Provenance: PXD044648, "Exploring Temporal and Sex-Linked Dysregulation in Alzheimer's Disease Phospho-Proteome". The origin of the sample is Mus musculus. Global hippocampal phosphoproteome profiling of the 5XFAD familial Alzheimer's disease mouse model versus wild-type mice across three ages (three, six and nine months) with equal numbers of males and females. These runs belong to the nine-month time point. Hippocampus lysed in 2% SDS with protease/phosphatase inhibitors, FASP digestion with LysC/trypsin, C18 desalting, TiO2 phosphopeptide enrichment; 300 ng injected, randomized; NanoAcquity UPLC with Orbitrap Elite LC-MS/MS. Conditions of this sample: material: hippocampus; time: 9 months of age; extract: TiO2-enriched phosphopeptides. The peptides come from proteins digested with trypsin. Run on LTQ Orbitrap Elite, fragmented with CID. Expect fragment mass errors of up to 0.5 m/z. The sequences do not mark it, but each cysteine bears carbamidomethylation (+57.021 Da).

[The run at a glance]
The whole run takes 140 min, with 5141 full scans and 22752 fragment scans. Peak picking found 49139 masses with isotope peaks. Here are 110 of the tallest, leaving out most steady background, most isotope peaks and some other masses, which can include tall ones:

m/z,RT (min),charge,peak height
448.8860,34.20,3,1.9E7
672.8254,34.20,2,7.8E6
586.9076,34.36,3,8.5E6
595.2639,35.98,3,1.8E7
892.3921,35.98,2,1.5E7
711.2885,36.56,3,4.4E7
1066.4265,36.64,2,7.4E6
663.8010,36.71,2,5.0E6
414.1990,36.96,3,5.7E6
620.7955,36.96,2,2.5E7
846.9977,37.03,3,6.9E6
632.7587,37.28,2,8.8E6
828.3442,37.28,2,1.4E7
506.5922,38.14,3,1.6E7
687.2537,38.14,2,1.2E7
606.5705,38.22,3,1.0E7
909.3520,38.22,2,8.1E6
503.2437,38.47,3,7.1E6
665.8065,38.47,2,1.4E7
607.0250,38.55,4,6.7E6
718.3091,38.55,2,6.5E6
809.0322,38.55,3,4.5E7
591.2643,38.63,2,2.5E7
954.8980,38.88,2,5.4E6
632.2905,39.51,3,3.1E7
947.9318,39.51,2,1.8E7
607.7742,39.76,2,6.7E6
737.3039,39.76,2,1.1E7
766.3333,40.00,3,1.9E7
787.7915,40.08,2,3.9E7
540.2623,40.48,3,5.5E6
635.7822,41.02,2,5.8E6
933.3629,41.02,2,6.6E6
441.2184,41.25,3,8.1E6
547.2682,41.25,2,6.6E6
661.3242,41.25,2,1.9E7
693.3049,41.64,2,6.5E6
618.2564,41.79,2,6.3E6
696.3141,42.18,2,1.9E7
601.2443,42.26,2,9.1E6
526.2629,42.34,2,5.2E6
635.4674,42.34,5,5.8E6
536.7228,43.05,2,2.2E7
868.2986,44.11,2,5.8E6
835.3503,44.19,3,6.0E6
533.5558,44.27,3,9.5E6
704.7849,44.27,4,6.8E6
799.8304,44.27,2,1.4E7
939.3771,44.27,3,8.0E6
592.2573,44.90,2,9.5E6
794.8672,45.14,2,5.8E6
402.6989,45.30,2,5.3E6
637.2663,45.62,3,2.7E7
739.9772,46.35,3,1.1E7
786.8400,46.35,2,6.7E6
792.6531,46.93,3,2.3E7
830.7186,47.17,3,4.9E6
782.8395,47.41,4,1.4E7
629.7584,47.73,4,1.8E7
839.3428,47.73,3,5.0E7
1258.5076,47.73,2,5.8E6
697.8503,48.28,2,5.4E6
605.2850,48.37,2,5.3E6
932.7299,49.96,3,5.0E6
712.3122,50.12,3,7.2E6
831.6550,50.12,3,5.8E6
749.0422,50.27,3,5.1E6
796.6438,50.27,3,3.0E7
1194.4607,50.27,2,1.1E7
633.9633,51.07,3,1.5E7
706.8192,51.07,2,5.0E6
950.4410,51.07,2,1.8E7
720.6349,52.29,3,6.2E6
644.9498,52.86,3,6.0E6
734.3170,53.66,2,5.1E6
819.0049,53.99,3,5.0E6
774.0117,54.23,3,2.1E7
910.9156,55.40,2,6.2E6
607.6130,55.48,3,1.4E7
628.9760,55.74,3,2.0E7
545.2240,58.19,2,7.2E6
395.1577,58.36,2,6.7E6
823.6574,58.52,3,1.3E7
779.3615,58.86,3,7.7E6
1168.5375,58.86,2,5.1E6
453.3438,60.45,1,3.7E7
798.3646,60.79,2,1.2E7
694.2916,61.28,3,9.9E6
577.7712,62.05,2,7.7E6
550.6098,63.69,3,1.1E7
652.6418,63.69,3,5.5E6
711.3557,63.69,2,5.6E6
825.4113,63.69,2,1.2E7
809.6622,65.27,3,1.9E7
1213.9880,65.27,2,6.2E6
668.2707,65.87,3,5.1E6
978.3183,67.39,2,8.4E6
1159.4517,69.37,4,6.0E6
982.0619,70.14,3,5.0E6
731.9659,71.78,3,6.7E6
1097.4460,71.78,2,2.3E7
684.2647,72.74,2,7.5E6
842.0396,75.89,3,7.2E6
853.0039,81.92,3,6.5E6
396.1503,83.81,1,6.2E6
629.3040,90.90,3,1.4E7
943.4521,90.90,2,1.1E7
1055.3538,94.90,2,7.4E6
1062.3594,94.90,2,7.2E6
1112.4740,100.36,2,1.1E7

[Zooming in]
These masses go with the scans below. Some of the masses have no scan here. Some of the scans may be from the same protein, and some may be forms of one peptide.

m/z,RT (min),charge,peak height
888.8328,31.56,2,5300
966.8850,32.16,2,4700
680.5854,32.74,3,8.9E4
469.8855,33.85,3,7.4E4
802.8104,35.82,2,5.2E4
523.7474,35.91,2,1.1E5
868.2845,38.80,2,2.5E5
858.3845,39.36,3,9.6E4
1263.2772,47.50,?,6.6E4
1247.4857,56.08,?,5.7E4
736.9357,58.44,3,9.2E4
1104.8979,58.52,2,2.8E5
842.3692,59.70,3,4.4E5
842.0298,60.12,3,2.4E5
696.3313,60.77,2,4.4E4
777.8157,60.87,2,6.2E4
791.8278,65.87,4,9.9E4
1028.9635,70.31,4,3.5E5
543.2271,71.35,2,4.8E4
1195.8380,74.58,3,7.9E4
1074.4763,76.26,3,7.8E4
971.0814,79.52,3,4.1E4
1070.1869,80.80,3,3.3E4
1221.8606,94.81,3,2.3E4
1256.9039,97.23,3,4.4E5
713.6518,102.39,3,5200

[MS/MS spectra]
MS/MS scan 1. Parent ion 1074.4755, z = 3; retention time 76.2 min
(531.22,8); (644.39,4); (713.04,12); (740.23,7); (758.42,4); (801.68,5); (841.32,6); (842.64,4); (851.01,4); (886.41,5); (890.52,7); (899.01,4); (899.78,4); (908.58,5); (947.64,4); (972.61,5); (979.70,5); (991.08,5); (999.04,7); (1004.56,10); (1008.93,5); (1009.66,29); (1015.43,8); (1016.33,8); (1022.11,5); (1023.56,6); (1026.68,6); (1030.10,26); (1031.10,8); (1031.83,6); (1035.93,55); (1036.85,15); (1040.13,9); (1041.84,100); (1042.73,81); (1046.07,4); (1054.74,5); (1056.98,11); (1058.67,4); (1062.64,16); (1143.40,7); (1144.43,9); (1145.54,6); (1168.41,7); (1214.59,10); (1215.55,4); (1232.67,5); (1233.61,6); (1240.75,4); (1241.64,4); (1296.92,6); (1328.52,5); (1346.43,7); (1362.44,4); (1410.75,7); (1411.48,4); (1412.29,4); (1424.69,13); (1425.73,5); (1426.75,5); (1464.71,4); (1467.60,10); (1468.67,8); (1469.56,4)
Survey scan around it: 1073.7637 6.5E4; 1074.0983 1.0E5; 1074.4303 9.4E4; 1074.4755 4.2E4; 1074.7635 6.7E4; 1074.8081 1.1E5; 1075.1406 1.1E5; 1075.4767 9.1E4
Best match: SVVNS[Phospho]PHHS[Phospho]TQSDTCPLAQEEILEINR
ID confidence: long shot, 30%
Close rivals: SVVNS[Phospho]PHHSTQS[Phospho]DTCPLAQEEILEINR - long shot, 30%; SVVNS[Phospho]PHHST[Phospho]QSDTCPLAQEEILEINR - long shot, 10%; SVVNS[Phospho]PHHSTQSDT[Phospho]CPLAQEEILEINR - long shot, 10%
Positional isomers that this scan does not fully resolve.
Source protein: Voltage-gated potassium channel KCNC1 (Kcnc1, P15388)
Matched peaks (best match): y4 at 531.22 | y5 at 644.39 | y12++ at 713.04 | y7 at 886.41 | b18-H3PO4++ at 991.08 | b17++ at 1004.56 | y8 at 1015.43 | b26+++ at 1016.33 | b18++ at 1040.13 | precursor-H3PO4+++ at 1041.84 | b20++ at 1168.41 | y10 at 1214.59 | y10 isotope at 1215.55 | b22-H3PO4++ at 1240.75 | b23-H3PO4++ at 1296.92 | y23++ at 1411.48 | y12 at 1424.69 | y12 isotope at 1425.73 | b25++ at 1467.60

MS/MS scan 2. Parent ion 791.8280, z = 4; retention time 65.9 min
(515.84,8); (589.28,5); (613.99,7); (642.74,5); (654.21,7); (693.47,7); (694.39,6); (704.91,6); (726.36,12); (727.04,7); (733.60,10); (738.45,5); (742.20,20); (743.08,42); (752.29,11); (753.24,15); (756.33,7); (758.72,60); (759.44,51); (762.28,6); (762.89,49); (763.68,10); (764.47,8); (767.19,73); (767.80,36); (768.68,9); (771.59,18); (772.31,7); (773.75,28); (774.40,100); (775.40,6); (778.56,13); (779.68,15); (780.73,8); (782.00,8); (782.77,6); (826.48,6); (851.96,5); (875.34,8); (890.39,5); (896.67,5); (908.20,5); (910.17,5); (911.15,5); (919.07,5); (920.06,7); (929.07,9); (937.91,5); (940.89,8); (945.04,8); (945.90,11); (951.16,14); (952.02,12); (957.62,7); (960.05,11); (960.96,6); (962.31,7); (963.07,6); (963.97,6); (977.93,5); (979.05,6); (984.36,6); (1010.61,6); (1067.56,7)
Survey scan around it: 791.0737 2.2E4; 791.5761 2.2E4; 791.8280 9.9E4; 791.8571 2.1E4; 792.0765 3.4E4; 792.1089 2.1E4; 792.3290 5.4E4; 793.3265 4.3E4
Best match: not identified

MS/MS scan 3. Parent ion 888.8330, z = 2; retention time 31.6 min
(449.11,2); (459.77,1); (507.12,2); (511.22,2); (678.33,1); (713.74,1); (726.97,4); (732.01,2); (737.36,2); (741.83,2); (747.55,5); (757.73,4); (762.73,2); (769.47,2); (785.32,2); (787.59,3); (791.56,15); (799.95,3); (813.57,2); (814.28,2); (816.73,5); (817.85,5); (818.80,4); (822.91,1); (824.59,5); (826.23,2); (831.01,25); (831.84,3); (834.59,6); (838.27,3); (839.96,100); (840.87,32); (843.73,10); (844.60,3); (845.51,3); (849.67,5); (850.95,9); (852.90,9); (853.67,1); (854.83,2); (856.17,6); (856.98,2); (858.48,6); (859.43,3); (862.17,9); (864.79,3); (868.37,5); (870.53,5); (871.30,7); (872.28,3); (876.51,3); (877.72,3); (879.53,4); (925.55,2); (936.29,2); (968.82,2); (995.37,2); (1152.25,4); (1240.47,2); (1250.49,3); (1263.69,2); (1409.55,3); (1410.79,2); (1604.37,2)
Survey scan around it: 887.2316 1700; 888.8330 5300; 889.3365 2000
Best match: HDDGTQSDS[Phospho]ENAGAHR
ID confidence: toss-up, 45%
Close rivals: HDDGTQS[Phospho]DSENAGAHR - long shot, 35%; HDDGT[Phospho]QSDSENAGAHR - long shot, 10%
Positional isomers that this scan does not fully resolve.
Source protein: Centrosomal protein of 170 kDa (Cep170, Q6A065)
Matched peaks (best match): y14++ at 762.73 | b8-H2O at 838.27 | precursor-H3PO4++ at 839.96 | b8 at 856.17 | b8 isotope at 856.98 | a9 at 995.37 | b10 at 1152.25 | y13 at 1409.55

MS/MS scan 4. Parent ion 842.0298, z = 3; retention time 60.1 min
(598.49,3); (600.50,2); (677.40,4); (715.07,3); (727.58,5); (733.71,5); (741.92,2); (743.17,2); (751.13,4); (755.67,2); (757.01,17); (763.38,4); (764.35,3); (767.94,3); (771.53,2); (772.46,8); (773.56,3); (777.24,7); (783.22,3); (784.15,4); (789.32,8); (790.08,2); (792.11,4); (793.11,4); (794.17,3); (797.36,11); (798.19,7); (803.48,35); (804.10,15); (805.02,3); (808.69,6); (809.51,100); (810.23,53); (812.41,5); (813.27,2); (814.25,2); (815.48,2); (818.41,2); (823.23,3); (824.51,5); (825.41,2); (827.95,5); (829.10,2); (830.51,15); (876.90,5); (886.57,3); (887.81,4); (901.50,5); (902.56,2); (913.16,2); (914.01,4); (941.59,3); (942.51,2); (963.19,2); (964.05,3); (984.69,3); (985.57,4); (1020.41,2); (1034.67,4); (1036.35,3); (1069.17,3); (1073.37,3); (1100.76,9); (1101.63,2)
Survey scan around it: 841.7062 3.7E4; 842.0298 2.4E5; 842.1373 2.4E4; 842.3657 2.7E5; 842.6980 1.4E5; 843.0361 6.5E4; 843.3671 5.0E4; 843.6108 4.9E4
Best match: S[Phospho]ASTESGFHNHTDTAEGDVLAAAR
ID confidence: toss-up, 45%
Close rivals: SAS[Phospho]TESGFHNHTDTAEGDVLAAAR - long shot, 20%; SAST[Phospho]ESGFHNHTDTAEGDVLAAAR - long shot, 10%; SASTES[Phospho]GFHNHTDTAEGDVLAAAR - long shot, 10%
Positional isomers that this scan does not fully resolve.
Source protein: Amyloid-beta A4 precursor protein-binding family A member 1 (Apba1, B2RUJ5)
Matched peaks (best match): y8 at 772.46 | y8 isotope at 773.56 | b15-H2O++ at 803.48 | b15-NH3++ at 804.10 | precursor-H3PO4+++ at 809.51 | y16-H2O++ at 830.51 | y9 at 901.50 | y9 isotope at 902.56

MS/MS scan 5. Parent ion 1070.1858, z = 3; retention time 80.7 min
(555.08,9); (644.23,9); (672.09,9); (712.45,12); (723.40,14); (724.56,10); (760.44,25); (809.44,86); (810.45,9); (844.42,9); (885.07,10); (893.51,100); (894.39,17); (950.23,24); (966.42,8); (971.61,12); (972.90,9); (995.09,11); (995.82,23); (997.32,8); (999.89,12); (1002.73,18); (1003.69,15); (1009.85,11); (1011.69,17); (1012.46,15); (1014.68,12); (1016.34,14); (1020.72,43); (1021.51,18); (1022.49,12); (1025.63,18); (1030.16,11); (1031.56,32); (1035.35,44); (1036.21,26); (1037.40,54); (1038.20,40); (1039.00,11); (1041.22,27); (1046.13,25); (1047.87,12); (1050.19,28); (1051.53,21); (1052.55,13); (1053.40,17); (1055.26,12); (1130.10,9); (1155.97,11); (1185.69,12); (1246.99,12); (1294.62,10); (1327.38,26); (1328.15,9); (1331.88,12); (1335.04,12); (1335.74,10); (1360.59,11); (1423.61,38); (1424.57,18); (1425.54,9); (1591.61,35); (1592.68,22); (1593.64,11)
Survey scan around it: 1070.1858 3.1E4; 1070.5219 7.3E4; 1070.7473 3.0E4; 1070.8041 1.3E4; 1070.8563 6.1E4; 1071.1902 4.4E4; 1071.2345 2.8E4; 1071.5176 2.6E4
Best match: VPMAGVGGTEGPEQLPAPCPSQTGS[Phospho]PPVGLIK
ID confidence: toss-up, 50%
Close rivals: VPMAGVGGTEGPEQLPAPCPSQT[Phospho]GSPPVGLIK - long shot, 25%; VPMAGVGGTEGPEQLPAPCPS[Phospho]QTGSPPVGLIK - long shot, 15%
Positional isomers that this scan does not fully resolve.
Source protein: Ataxin-2-like protein (Atxn2l, Q7TQH0)
Matched peaks (best match): b6 at 555.08 | y7 at 723.40 | y15++ at 809.44 | y17++ at 893.51 | y18++ at 950.23 | b12-H2O at 1035.35 | b12-H2O isotope at 1036.21 | precursor-H3PO4+++ at 1037.40 | b12 at 1053.40 | y22++ at 1155.97 | y13 at 1360.59 | b15 at 1423.61 | b15 isotope at 1424.57 | b17 at 1591.61 | b17 isotope at 1592.68

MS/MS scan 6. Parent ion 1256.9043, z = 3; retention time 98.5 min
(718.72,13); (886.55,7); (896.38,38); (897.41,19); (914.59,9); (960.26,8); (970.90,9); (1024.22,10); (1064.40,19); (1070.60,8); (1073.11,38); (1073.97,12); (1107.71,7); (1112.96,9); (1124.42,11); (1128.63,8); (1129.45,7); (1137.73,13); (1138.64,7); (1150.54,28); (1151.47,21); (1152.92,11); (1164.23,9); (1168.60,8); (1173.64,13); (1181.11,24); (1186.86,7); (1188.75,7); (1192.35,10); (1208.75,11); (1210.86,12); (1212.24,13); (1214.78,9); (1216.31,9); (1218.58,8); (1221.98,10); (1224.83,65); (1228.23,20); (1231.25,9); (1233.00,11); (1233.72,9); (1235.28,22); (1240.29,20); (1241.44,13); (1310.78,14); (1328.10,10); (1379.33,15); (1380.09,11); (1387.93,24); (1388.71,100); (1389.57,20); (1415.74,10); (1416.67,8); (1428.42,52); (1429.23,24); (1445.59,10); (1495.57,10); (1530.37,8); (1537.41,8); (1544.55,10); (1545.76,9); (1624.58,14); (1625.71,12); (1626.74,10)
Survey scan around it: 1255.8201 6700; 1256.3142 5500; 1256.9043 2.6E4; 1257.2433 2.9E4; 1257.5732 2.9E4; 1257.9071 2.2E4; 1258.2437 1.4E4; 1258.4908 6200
Best match: EGS[Phospho]LGDELLPLGYAEPEPQEGASAGAPS[Phospho]PTLELASR
ID confidence: toss-up, 40%
Close rivals: EGSLGDELLPLGY[Phospho]AEPEPQEGASAGAPS[Phospho]PTLELASR - long shot, 20%; EGSLGDELLPLGYAEPEPQEGAS[Phospho]AGAPS[Phospho]PTLELASR - long shot, 10%; EGS[Phospho]LGDELLPLGYAEPEPQEGASAGAPSPTLELAS[Phospho]R - long shot, 5%
Positional isomers that this scan does not fully resolve.
Source protein: BTB/POZ domain-containing protein KCTD12 (Kctd12, Q6WVG3), if the peptide is right
Matched peaks (best match): y8 at 886.55 | b9-H3PO4 at 896.38 | b9-H3PO4 isotope at 897.41 | y19++ at 960.26 | y21-H3PO4++ or y20++ at 1024.22 | y21++ at 1073.11 | y22-H2O++ at 1128.63 | y22++ at 1137.73 | y10 at 1150.54 | y10 isotope at 1151.47 | b23++ at 1210.86 | b14 at 1495.57 | b15 at 1624.58 | b15 isotope at 1625.71

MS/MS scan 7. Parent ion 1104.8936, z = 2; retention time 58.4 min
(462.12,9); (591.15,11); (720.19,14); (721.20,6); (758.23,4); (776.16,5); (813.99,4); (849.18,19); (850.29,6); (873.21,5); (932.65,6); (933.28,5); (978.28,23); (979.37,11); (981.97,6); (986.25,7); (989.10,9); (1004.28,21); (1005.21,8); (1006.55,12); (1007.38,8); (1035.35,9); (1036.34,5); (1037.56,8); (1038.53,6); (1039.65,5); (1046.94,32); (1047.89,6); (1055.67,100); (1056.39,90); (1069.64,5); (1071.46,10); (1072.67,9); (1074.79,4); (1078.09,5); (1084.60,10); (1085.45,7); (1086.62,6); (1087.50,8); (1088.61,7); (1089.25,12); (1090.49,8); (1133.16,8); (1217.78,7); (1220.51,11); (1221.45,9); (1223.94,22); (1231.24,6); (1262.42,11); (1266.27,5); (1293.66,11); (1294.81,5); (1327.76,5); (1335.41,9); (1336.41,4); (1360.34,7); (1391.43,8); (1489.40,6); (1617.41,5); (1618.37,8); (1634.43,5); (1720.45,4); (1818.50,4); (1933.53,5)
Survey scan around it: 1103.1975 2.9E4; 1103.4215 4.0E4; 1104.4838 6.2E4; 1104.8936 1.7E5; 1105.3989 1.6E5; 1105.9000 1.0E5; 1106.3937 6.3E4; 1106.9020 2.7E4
Best match: VFDDDS[Phospho]DDIEEEEEADEK
ID confidence: near certain, 99%
Source protein: 17S U2 SnRNP complex component HTATSF1 (Htatsf1, Q8BGC0)
Matched peaks: y4 at 462.12 | y5 at 591.15 | y6 at 720.19 | y6 isotope at 721.20 | b7-H3PO4 at 776.16 | y7 at 849.18 | y7 isotope at 850.29 | y16-H3PO4++ at 932.65 | y8 at 978.28 | y8 isotope at 979.37 | y16++ at 981.97 | b8 at 989.10 | b9-H3PO4 at 1004.28 | b9-H3PO4 isotope at 1005.21 | y17-H3PO4++ at 1006.55 | precursor-H3PO4++ at 1055.67 | y9-H2O at 1089.25 | y10 at 1220.51 | y10 isotope at 1221.45 | b10 at 1231.24 | b11-H3PO4 at 1262.42 | y11 at 1335.41 | y11 isotope at 1336.41 | b11 at 1360.34 | b12-H3PO4 at 1391.43 | b12 at 1489.40 | y13 at 1617.41 | b13 at 1618.37 | y14-H3PO4 at 1634.43 | b15-H3PO4 at 1720.45 | b15 at 1818.50 | b16 at 1933.53

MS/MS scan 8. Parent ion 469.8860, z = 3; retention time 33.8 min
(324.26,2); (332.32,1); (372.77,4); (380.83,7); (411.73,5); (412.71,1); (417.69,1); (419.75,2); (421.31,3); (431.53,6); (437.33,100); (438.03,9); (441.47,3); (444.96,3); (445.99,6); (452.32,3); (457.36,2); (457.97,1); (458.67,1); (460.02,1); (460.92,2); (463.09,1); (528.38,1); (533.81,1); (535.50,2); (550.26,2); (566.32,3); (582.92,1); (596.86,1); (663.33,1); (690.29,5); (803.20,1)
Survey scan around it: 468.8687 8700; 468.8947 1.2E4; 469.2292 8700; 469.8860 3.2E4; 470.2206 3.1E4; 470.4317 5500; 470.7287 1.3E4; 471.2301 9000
Best match: SQHQS[Phospho]PPPPQPK
ID confidence: very likely, 90%
Close rivals: S[Phospho]QHQSPPPPQPK - long shot, 5%
Positional isomers that this scan does not fully resolve.
Source protein: Polyadenylate-binding protein-interacting protein 1 (Paip1, F6Y616)
Matched peaks (best match): b6-H3PO4++ at 324.26 | b7-H3PO4++ at 372.77 | y7++ at 380.83 | b8-H3PO4++ at 421.31 | precursor-H3PO4+++ at 437.33 | y4-NH3 at 452.32 | y5 at 566.32

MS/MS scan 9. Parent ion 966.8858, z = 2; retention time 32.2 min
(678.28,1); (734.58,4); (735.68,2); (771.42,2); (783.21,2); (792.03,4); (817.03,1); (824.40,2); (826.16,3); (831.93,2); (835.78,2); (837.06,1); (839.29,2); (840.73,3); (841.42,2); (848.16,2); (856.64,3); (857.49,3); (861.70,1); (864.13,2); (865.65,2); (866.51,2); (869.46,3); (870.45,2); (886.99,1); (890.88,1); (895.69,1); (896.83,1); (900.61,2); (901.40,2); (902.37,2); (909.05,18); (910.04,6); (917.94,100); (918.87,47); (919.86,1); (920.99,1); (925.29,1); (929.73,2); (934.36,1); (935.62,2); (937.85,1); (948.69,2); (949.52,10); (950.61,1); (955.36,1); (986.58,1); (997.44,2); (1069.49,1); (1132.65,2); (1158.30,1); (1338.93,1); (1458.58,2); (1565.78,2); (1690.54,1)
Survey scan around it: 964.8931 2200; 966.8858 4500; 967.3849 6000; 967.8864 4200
Best match: HDDGTQSDS[Phospho]ENAGAHRR
ID confidence: toss-up, 55%
Close rivals: HDDGTQS[Phospho]DSENAGAHRR - long shot, 30%
Positional isomers that this scan does not fully resolve.
Source protein: Centrosomal protein of 170 kDa (Cep170, Q6A065)
Matched peaks (best match): y14-H3PO4++ at 734.58 | y14++ at 783.21 | y15-H3PO4++ at 792.03 | b8-NH3 at 839.29 | y15++ at 840.73 | precursor-H3PO4++ at 917.94 | b9-H3PO4 at 925.29

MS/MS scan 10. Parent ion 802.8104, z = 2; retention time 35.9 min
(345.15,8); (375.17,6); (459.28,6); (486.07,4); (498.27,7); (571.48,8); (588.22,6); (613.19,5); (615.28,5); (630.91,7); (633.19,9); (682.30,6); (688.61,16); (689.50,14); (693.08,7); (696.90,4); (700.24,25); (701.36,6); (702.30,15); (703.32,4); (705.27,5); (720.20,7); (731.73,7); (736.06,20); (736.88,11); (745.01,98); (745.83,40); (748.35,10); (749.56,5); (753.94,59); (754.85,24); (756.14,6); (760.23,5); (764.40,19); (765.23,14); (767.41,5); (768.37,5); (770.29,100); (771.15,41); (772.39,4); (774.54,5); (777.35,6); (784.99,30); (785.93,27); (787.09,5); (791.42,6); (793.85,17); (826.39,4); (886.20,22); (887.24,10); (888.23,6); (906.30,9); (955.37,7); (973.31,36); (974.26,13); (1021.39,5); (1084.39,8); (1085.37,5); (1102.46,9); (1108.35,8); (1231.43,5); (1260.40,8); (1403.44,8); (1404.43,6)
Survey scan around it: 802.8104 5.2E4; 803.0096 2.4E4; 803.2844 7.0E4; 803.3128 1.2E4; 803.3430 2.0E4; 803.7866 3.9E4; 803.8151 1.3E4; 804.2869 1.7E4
Best match: VES[Phospho]TSGSECENPTK
ID confidence: toss-up, 60%
Close rivals: VEST[Phospho]SGSECENPTK - long shot, 25%; VESTS[Phospho]GSECENPTK - long shot, 10%
Positional isomers that this scan does not fully resolve.
Source protein: G-protein coupled receptor-associated sorting protein 1 (Gprasp1, Q5U4C1)
Matched peaks (best match): y3 at 345.15 | y4 at 459.28 | b5-H3PO4 at 486.07 | y5 at 588.22 | a6 at 613.19 | y12++ at 688.61 | a7 at 700.24 | y6 at 748.35 | precursor-H3PO4++ at 753.94 | precursor-H2O++ at 793.85 | y9 at 1021.39 | y10 at 1108.35 | b11 at 1260.40

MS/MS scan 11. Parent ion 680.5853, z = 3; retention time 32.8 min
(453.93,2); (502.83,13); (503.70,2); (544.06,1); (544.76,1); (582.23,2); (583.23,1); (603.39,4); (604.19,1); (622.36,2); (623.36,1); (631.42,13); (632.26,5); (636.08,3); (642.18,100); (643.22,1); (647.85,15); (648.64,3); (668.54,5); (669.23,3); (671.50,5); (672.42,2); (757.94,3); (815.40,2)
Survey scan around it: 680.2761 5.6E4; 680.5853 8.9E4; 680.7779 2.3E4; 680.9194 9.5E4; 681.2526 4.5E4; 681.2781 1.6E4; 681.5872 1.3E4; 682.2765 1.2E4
Best match: EGGS[Phospho]DGDHPEREGGEGCSK
ID confidence: very likely, 90%
Source protein: 17S U2 SnRNP complex component HTATSF1 (Htatsf1, Q8BGC0)
Matched peaks: y11++ at 603.39 | precursor-H3PO4+++ at 647.85 | y14++ at 757.94

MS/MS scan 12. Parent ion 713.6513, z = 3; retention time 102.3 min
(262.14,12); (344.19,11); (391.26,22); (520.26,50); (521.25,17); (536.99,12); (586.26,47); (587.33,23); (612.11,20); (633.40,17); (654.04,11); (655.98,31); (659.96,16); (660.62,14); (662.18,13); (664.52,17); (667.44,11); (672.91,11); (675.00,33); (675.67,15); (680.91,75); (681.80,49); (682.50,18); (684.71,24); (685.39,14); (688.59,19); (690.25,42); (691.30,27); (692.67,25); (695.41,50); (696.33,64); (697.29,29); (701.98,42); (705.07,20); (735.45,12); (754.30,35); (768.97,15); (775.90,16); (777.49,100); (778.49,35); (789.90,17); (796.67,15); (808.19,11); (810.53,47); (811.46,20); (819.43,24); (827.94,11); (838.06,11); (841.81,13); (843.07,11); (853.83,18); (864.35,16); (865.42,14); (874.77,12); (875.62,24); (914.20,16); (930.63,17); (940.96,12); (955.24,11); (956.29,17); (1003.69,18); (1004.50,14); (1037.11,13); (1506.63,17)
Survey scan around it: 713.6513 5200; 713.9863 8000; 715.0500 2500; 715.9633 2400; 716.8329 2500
Best match: DLDLEPLS[Phospho]DLEEGLEESR
ID confidence: near certain, 99%
Source protein: Lysine-specific demethylase 5A (Kdm5a, Q3UXZ9)
Matched peaks: y2 at 262.14 | b3 at 344.19 | y3 at 391.26 | y4 at 520.26 | y4 isotope at 521.25 | b5 at 586.26 | b5 isotope at 587.33 | b11-H3PO4++ at 612.11 | y5 at 633.40 | precursor-H3PO4+++ at 680.91 | y6 at 690.25 | b13-H3PO4++ at 705.07 | b13++ at 754.30 | y13++ at 777.49 | b14++ at 810.53 | y7 at 819.43 | y14++ at 841.81 | b15++ at 874.77 | b16-H2O++ at 930.63 | y16++ at 956.29 | b13 at 1506.63

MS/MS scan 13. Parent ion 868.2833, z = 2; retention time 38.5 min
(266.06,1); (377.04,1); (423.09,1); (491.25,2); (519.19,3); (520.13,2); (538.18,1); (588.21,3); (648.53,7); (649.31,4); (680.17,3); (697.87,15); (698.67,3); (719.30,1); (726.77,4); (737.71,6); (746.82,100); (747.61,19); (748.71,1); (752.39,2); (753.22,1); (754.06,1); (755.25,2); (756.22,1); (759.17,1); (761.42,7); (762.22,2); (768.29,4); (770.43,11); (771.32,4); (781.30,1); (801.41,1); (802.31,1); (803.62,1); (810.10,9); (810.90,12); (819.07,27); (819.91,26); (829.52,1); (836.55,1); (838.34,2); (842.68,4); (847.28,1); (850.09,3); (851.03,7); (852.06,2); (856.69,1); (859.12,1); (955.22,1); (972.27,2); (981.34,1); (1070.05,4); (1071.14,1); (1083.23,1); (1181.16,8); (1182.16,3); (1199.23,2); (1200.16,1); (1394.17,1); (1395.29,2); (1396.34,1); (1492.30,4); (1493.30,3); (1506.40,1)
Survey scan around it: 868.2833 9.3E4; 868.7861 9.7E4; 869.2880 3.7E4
Best match: ENPPVEDS[Phospho]S[Phospho]DEDDK
ID confidence: near certain, 99%
Source protein: Dolichyl-diphosphooligosaccharide--protein glycosyltransferase subunit STT3B (Stt3b, Q3TDQ1)
Matched peaks: b5-H2O at 519.19 | y12-H3PO4++ at 697.87 | y12++ at 746.82 | y6-H2O at 770.43 | precursor-H3PO4++ at 819.07 | y8-H3PO4 at 972.27 | y9-H2O at 1181.16 | y9-H2O isotope at 1182.16 | y11 at 1395.29 | y11 isotope at 1396.34 | y12 at 1492.30 | y12 isotope at 1493.30

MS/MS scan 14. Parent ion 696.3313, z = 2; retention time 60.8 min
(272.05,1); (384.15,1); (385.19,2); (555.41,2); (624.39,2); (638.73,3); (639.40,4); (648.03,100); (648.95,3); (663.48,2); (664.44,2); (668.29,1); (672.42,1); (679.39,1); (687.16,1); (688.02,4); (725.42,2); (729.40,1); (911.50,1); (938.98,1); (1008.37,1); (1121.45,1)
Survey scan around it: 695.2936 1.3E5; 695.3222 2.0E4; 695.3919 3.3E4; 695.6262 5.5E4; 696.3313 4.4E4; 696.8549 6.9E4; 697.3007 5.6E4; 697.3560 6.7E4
Best match: SPS[Phospho]PTLGESLAPR
ID confidence: likely, 65%
Close rivals: S[Phospho]PSPTLGESLAPR - long shot, 15%; SPSPT[Phospho]LGESLAPR - long shot, 5%
Positional isomers that this scan does not fully resolve.
Source protein: Pleckstrin homology-like domain family B member 1 (Phldb1, Q6PDH0)
Matched peaks (best match): b6 at 663.48

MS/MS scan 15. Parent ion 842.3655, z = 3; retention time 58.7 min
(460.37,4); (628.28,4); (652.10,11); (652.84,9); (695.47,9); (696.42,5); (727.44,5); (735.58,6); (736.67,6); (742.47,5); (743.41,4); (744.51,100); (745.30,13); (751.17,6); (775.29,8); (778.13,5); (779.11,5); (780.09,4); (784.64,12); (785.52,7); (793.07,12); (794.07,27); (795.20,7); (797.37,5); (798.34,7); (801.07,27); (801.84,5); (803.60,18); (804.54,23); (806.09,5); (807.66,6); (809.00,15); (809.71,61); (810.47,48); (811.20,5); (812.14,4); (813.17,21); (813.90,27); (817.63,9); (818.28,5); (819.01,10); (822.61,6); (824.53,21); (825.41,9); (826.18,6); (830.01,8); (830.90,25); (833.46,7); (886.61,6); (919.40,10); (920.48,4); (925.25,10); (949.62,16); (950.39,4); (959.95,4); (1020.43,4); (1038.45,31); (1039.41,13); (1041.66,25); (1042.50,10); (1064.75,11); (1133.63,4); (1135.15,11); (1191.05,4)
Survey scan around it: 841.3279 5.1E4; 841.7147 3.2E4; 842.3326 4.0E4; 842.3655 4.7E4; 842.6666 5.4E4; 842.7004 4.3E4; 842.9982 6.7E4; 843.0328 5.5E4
Best match: DQEAPSPEALPSPGQES[Phospho]PDGPSPR
ID confidence: toss-up, 40%
Close rivals: DQEAPSPEALPS[Phospho]PGQESPDGPSPR - long shot, 30%; DQEAPSPEALPSPGQESPDGPS[Phospho]PR - long shot, 15%
Positional isomers that this scan does not fully resolve.
Source protein: Striated muscle-specific serine/threonine-protein kinase (Speg, Q62407)
Matched peaks (best match): y14++ at 744.51 | y15++ at 801.07 | precursor-H3PO4+++ at 809.71 | b16++ at 817.63 | b9 at 925.25 | y18++ or b18++ at 949.62 | b10-H2O at 1020.43 | b10 at 1038.45 | b10 isotope at 1039.41 | y20++ at 1041.66

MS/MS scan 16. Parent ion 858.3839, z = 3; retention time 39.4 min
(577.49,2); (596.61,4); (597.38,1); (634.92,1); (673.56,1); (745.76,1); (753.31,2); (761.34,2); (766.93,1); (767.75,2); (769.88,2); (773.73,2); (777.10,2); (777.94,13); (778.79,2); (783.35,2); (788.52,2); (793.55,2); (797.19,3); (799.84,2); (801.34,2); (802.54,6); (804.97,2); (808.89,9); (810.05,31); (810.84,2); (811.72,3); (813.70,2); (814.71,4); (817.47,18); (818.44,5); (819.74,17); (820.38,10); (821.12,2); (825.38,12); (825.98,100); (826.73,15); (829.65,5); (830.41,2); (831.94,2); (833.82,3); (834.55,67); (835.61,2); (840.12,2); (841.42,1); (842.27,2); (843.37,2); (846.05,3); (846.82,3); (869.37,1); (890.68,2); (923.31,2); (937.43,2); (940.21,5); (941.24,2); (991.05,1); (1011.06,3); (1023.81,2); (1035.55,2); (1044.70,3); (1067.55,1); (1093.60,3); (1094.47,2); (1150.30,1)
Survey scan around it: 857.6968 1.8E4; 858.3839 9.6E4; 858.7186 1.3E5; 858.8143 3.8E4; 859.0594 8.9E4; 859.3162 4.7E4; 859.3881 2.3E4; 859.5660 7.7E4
Best match: RTQS[Phospho]SGQDGRPQEEPHAEDLQK
ID confidence: likely, 65%
Close rivals: RTQSS[Phospho]GQDGRPQEEPHAEDLQK - long shot, 20%; RT[Phospho]QSSGQDGRPQEEPHAEDLQK - long shot, 10%
Positional isomers that this scan does not fully resolve.
Source protein: Phosphatidylinositol 4-phosphate 5-kinase type-1 gamma (Pip5k1c, O70161)
Matched peaks (best match): b14-H3PO4++ at 769.88 | y14-NH3++ or y14-H2O++ at 808.89 | b21+++ or b14-H2O++ at 810.05 | y14++ at 817.47 | b7 at 825.38 | precursor-H3PO4+++ at 825.98 | b8-H3PO4 at 842.27 | b8-H3PO4 isotope at 843.37 | b8 at 940.21 | b8 isotope at 941.24 | y18++ at 1011.06 | b19-H3PO4++ at 1044.70 | b19++ at 1093.60

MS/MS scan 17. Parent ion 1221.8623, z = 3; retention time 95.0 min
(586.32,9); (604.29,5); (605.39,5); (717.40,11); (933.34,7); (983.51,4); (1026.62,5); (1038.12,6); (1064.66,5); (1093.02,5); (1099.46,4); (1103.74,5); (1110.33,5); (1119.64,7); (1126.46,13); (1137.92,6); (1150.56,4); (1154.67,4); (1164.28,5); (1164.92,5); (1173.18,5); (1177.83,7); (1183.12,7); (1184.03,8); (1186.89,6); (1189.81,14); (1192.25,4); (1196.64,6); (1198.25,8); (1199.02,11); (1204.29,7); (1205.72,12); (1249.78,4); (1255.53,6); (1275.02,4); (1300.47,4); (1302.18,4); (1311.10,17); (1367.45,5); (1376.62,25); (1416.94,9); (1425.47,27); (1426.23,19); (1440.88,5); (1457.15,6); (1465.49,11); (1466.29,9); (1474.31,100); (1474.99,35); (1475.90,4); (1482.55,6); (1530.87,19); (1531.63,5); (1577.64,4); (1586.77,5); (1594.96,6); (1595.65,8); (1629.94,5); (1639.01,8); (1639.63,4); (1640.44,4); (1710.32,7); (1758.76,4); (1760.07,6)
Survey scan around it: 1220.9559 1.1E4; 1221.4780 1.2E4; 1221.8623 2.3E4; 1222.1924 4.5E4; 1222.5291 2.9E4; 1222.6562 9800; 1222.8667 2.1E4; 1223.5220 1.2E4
Best match: [Acetyl]-MITSELPVLQDSTNETTAHS[Phospho]DAGS[Phospho]ELEETEVK
ID confidence: long shot, 25%
Close rivals: [Acetyl]-MITSELPVLQDSTNET[Phospho]TAHSDAGS[Phospho]ELEETEVK - long shot, 15%; [Acetyl]-MITSELPVLQDSTNETT[Phospho]AHSDAGS[Phospho]ELEETEVK - long shot, 15%; [Acetyl]-MITSELPVLQDS[Phospho]TNETTAHSDAGS[Phospho]ELEETEVK - long shot, 5%
Positional isomers that this scan does not fully resolve.
Source protein: Cohesin subunit SA-1 (Stag1, Q9D3E6), if the peptide is right
Matched peaks (best match): b5-H2O at 586.32 | b5 at 604.29 | b6 at 717.40 | y17-H3PO4++ at 933.34 | b9 at 1026.62 | y9-NH3 or y30+++ at 1126.46 | y21++ at 1198.25 | y22++ at 1255.53 | b26-H3PO4++ or y25-H2O++ at 1416.94 | y25++ or y26-H3PO4++ at 1425.47 | b26++ or y26-H2O++ at 1465.49 | y26++ at 1474.31 | y27++ at 1530.87 | y28++ at 1595.65 | y29++ at 1639.01 | b31-H3PO4++ at 1710.32

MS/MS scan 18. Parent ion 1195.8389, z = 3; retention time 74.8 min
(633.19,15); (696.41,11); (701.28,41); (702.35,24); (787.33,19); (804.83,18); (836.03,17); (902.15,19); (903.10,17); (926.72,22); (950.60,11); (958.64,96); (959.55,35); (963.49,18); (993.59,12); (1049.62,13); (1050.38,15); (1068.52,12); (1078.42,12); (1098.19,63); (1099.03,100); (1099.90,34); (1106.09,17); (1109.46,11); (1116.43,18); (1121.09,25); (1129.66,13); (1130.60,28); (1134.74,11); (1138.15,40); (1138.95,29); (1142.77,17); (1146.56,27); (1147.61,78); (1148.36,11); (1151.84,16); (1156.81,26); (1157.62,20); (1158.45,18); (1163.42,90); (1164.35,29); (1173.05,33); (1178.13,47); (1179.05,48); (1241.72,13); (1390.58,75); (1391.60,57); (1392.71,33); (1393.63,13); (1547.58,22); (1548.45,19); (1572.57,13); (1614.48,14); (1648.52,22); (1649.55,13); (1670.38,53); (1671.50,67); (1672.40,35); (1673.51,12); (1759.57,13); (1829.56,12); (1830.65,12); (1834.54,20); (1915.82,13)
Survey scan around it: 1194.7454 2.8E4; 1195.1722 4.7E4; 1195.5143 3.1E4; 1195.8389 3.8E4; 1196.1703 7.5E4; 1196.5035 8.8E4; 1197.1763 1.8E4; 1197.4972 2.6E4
Best match: MLPHAPGVQM[Oxidation]QAIPEDAIPEES[Phospho]GDEDEEDPDK
ID confidence: toss-up, 60%
Close rivals: M[Oxidation]LPHAPGVQMQAIPEDAIPEES[Phospho]GDEDEEDPDK - long shot, 30%
Positional isomers that this scan does not fully resolve.
Source protein: Histone deacetylase 1 (Hdac1, O09106)
Matched peaks (best match): y14++ at 836.03 | b17++ at 902.15 | b18++ at 958.64 | y18++ or a10 at 1050.38 | b10 at 1078.42 | y19++ at 1098.19 | y20-H3PO4++ at 1106.09 | y10 at 1148.36 | precursor-H3PO4+++ at 1163.42 | b13 at 1390.58 | b13 isotope at 1391.60 | y14-H3PO4 at 1572.57 | y14 at 1670.38 | y30++ or b31-H3PO4++ at 1671.50 | b18 at 1915.82

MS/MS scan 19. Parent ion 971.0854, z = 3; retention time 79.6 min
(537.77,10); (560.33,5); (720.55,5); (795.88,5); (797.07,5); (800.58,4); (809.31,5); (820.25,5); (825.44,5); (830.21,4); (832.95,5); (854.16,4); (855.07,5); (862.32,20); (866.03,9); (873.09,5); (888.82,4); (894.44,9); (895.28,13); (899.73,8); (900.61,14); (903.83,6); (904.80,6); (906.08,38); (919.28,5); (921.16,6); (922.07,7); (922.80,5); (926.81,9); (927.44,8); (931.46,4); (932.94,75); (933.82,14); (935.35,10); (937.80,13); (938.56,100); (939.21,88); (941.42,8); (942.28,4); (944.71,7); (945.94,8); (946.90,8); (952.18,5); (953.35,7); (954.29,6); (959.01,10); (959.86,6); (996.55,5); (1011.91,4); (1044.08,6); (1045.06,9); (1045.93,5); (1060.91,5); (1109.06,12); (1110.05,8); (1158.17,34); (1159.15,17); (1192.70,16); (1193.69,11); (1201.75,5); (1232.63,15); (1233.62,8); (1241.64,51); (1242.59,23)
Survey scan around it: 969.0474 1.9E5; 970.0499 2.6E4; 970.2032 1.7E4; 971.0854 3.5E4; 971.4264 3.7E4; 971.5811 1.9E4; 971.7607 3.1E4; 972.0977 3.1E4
Best match: DNSIS[Phospho]PESDVDTAS[Phospho]TISLVTGETERK
ID confidence: long shot, 30%
Close rivals: DNSIS[Phospho]PES[Phospho]DVDTASTISLVTGETERK - long shot, 20%; DNSIS[Phospho]PESDVDTAST[Phospho]ISLVTGETERK - long shot, 10%; DNSIS[Phospho]PESDVDT[Phospho]ASTISLVTGETERK - long shot, 10%
Positional isomers that this scan does not fully resolve.
Source protein: Centrosomal protein of 170 kDa (Cep170, Q6A065), if the peptide is right
Matched peaks (best match): y23+++ at 866.03 | y16++ at 894.44 | b9-H3PO4 at 927.44 | y25+++ at 932.94 | precursor-H3PO4+++ at 938.56 | y19++ at 1045.06 | y21-H3PO4++ at 1109.06 | y21++ at 1158.17 | y22-H3PO4++ at 1192.70 | y11 at 1232.63 | y11 isotope at 1233.62 | y22++ at 1241.64

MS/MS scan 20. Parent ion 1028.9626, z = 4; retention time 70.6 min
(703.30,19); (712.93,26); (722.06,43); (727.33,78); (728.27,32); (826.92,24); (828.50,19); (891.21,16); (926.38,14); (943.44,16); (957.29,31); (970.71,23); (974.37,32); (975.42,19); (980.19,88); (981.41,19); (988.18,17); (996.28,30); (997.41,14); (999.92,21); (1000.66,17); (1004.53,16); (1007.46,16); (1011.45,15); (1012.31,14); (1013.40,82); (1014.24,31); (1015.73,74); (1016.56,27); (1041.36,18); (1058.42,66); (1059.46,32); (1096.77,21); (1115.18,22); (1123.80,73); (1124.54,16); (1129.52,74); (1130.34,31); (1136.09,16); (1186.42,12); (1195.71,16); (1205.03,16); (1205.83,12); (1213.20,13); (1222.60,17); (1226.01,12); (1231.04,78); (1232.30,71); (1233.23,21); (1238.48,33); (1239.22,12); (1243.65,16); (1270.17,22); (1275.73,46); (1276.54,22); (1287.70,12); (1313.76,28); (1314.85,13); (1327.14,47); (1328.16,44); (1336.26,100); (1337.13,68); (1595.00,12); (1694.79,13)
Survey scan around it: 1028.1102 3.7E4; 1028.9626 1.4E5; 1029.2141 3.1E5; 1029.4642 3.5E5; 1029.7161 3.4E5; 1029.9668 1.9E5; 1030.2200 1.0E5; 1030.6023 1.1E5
Best match: ESES[Phospho]EAKLDGETASDSESRAETAPLPTSVDDTPEVLNR
ID confidence: long shot, 15%
Close rivals: ESESEAKLDGETAS[Phospho]DSESRAETAPLPTSVDDTPEVLNR - long shot, 15%; ESESEAKLDGETASDSES[Phospho]RAETAPLPTSVDDTPEVLNR - long shot, 15%; ES[Phospho]ESEAKLDGETASDSESRAETAPLPTSVDDTPEVLNR - long shot, 15%
Positional isomers that this scan does not fully resolve.
Source protein: Phosphatidate cytidylyltransferase 2 (Cds2, Q99L43), if the peptide is right
Matched peaks (best match): y6 at 727.33 | y6 isotope at 728.27 | y15++ at 826.92 | y7 at 828.50 | y8-NH3 or a8 at 926.38 | y8 at 943.44 | b27+++ at 957.29 | b19-H3PO4++ at 996.28 | y19++ at 1013.40 | y29+++ at 1015.73 | a9 or y9-NH3 at 1041.36 | y9 at 1058.42 | y9 isotope at 1059.46 | b32+++ or b33-H3PO4+++ at 1129.52 | b21-H2O++ at 1136.09 | b22++ at 1195.71 | b34+++ at 1205.03 | b23++ at 1231.04 | b36+++ at 1275.73 | b37+++ at 1313.76 | b25-H2O++ at 1327.14 | b25++ at 1336.26

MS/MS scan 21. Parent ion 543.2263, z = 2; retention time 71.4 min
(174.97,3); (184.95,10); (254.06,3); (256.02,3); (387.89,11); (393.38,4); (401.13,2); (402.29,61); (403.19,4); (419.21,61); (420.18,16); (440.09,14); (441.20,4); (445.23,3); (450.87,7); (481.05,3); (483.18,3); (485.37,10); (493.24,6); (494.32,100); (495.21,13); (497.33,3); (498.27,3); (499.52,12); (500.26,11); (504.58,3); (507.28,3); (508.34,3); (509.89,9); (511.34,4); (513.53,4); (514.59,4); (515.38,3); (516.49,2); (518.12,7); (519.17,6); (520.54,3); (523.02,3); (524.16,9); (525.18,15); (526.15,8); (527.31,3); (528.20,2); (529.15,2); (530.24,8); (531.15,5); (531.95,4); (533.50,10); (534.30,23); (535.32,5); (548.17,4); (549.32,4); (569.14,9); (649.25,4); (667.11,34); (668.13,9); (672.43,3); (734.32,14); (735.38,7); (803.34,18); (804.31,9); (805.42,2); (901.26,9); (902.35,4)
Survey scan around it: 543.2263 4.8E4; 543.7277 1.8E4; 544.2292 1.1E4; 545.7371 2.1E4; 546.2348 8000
Best match: SPS[Phospho]WEPFR
ID confidence: near certain, 99%
Source protein: Heat shock protein beta-1 (Hspb1, P14602)
Matched peaks: y1 at 174.97 | b2 at 184.95 | b3-H3PO4 at 254.06 | y3-H2O at 401.13 | y6-H3PO4++ at 402.29 | y3 at 419.21 | y3 isotope at 420.18 | b4-H3PO4 at 440.09 | b4-H3PO4 isotope at 441.20 | precursor-H3PO4++ at 494.32 | y4-H2O at 530.24 | precursor-H2O++ at 534.30 | y4 at 548.17 | b5-H3PO4 at 569.14 | b5 at 667.11 | b5 isotope at 668.13 | y5 at 734.32 | y5 isotope at 735.38 | y6-H3PO4 at 803.34 | y6-H3PO4 isotope at 804.31 | y6 at 901.26 | y6 isotope at 902.35

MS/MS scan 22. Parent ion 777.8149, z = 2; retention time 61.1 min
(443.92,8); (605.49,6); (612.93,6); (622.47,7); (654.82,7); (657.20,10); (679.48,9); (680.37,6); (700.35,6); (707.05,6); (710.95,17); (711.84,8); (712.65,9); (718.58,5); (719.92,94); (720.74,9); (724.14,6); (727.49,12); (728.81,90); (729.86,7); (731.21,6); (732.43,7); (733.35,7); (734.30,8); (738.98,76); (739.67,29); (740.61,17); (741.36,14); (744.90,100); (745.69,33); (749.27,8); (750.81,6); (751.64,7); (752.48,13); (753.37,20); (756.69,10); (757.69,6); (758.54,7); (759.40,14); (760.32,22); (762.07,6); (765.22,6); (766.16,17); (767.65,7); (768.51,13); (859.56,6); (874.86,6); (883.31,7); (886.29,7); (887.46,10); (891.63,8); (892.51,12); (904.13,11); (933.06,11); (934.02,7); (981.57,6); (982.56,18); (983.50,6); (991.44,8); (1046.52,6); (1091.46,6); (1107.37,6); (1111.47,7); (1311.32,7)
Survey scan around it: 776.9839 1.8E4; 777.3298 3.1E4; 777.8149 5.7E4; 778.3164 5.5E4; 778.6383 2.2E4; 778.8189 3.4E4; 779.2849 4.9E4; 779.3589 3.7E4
Best match: CTSVS[Phospho]SLDSFESR
ID confidence: long shot, 20%
Close rivals: CTSVSS[Phospho]LDSFESR - long shot, 15%; CTSVSSLDS[Phospho]FESR - long shot, 10%
Positional isomers that this scan does not fully resolve.
Source protein: Adenomatous polyposis coli protein (Apc, Q61315), if the peptide is right
Matched peaks (best match): precursor-H3PO4++ at 728.81 | y9 at 1107.37

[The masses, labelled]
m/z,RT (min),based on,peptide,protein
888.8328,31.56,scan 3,HDDGTQSDS[Phospho]ENAGAHR (site uncertain),Cep170
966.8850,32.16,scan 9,HDDGTQSDS[Phospho]ENAGAHRR (site uncertain),Cep170
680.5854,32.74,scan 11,EGGS[Phospho]DGDHPEREGGEGCSK,Htatsf1
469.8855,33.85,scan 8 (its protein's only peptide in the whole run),SQHQS[Phospho]PPPPQPK (site uncertain),Paip1 (rests on one peptide)
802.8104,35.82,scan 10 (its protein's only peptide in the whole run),VES[Phospho]TSGSECENPTK (site uncertain),Gprasp1 (rests on one peptide)
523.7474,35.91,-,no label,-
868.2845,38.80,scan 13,ENPPVEDS[Phospho]S[Phospho]DEDDK,Stt3b
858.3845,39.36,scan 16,RTQS[Phospho]SGQDGRPQEEPHAEDLQK (site uncertain),Pip5k1c
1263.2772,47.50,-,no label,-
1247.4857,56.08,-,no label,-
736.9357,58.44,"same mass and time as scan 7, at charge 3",VFDDDS[Phospho]DDIEEEEEADEK,Htatsf1
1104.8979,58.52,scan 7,VFDDDS[Phospho]DDIEEEEEADEK,Htatsf1
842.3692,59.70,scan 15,DQEAPSPEALPSPGQES[Phospho]PDGPSPR (site uncertain),Speg
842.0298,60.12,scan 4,S[Phospho]ASTESGFHNHTDTAEGDVLAAAR (site uncertain),Apba1
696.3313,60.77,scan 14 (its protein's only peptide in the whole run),SPS[Phospho]PTLGESLAPR (site uncertain),Phldb1 (rests on one peptide)
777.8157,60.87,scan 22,CTSVS[Phospho]SLDSFESR (only a guess),"Apc, if the peptide is right"
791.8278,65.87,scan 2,no label,-
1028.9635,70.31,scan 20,ESES[Phospho]EAKLDGETASDSESRAETAPLPTSVDDTPEVLNR (only a guess),"Cds2, if the peptide is right"
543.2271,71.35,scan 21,SPS[Phospho]WEPFR,Hspb1
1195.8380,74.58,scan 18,MLPHAPGVQM[Oxidation]QAIPEDAIPEES[Phospho]GDEDEEDPDK (site uncertain),Hdac1
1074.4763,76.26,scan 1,SVVNS[Phospho]PHHS[Phospho]TQSDTCPLAQEEILEINR (site uncertain),Kcnc1
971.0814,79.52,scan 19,DNSIS[Phospho]PESDVDTAS[Phospho]TISLVTGETERK (only a guess),"Cep170, if the peptide is right"
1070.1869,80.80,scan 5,VPMAGVGGTEGPEQLPAPCPSQTGS[Phospho]PPVGLIK (site uncertain),Atxn2l
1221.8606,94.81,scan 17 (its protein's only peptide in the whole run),[Acetyl]-MITSELPVLQDSTNETTAHS[Phospho]DAGS[Phospho]ELEETEVK (only a guess),"Stag1, if the peptide is right (rests on one peptide)"
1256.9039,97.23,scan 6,EGS[Phospho]LGDELLPLGYAEPEPQEGASAGAPS[Phospho]PTLELASR (only a guess),"Kctd12, if the peptide is right"
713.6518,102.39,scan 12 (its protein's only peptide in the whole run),DLDLEPLS[Phospho]DLEEGLEESR,Kdm5a (rests on one peptide)

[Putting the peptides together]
- Scans 3 and 9: 2 peptides of Centrosomal protein of 170 kDa (Cep170, Q6A065). These scans cover residues 372-388 of its 1588 residues. Scan 19 may belong here too.
- Scans 7 and 11: 2 peptides of 17S U2 SnRNP complex component HTATSF1 (Htatsf1, Q8BGC0). These scans cover residues 452-470 and 640-657 of its 757 residues.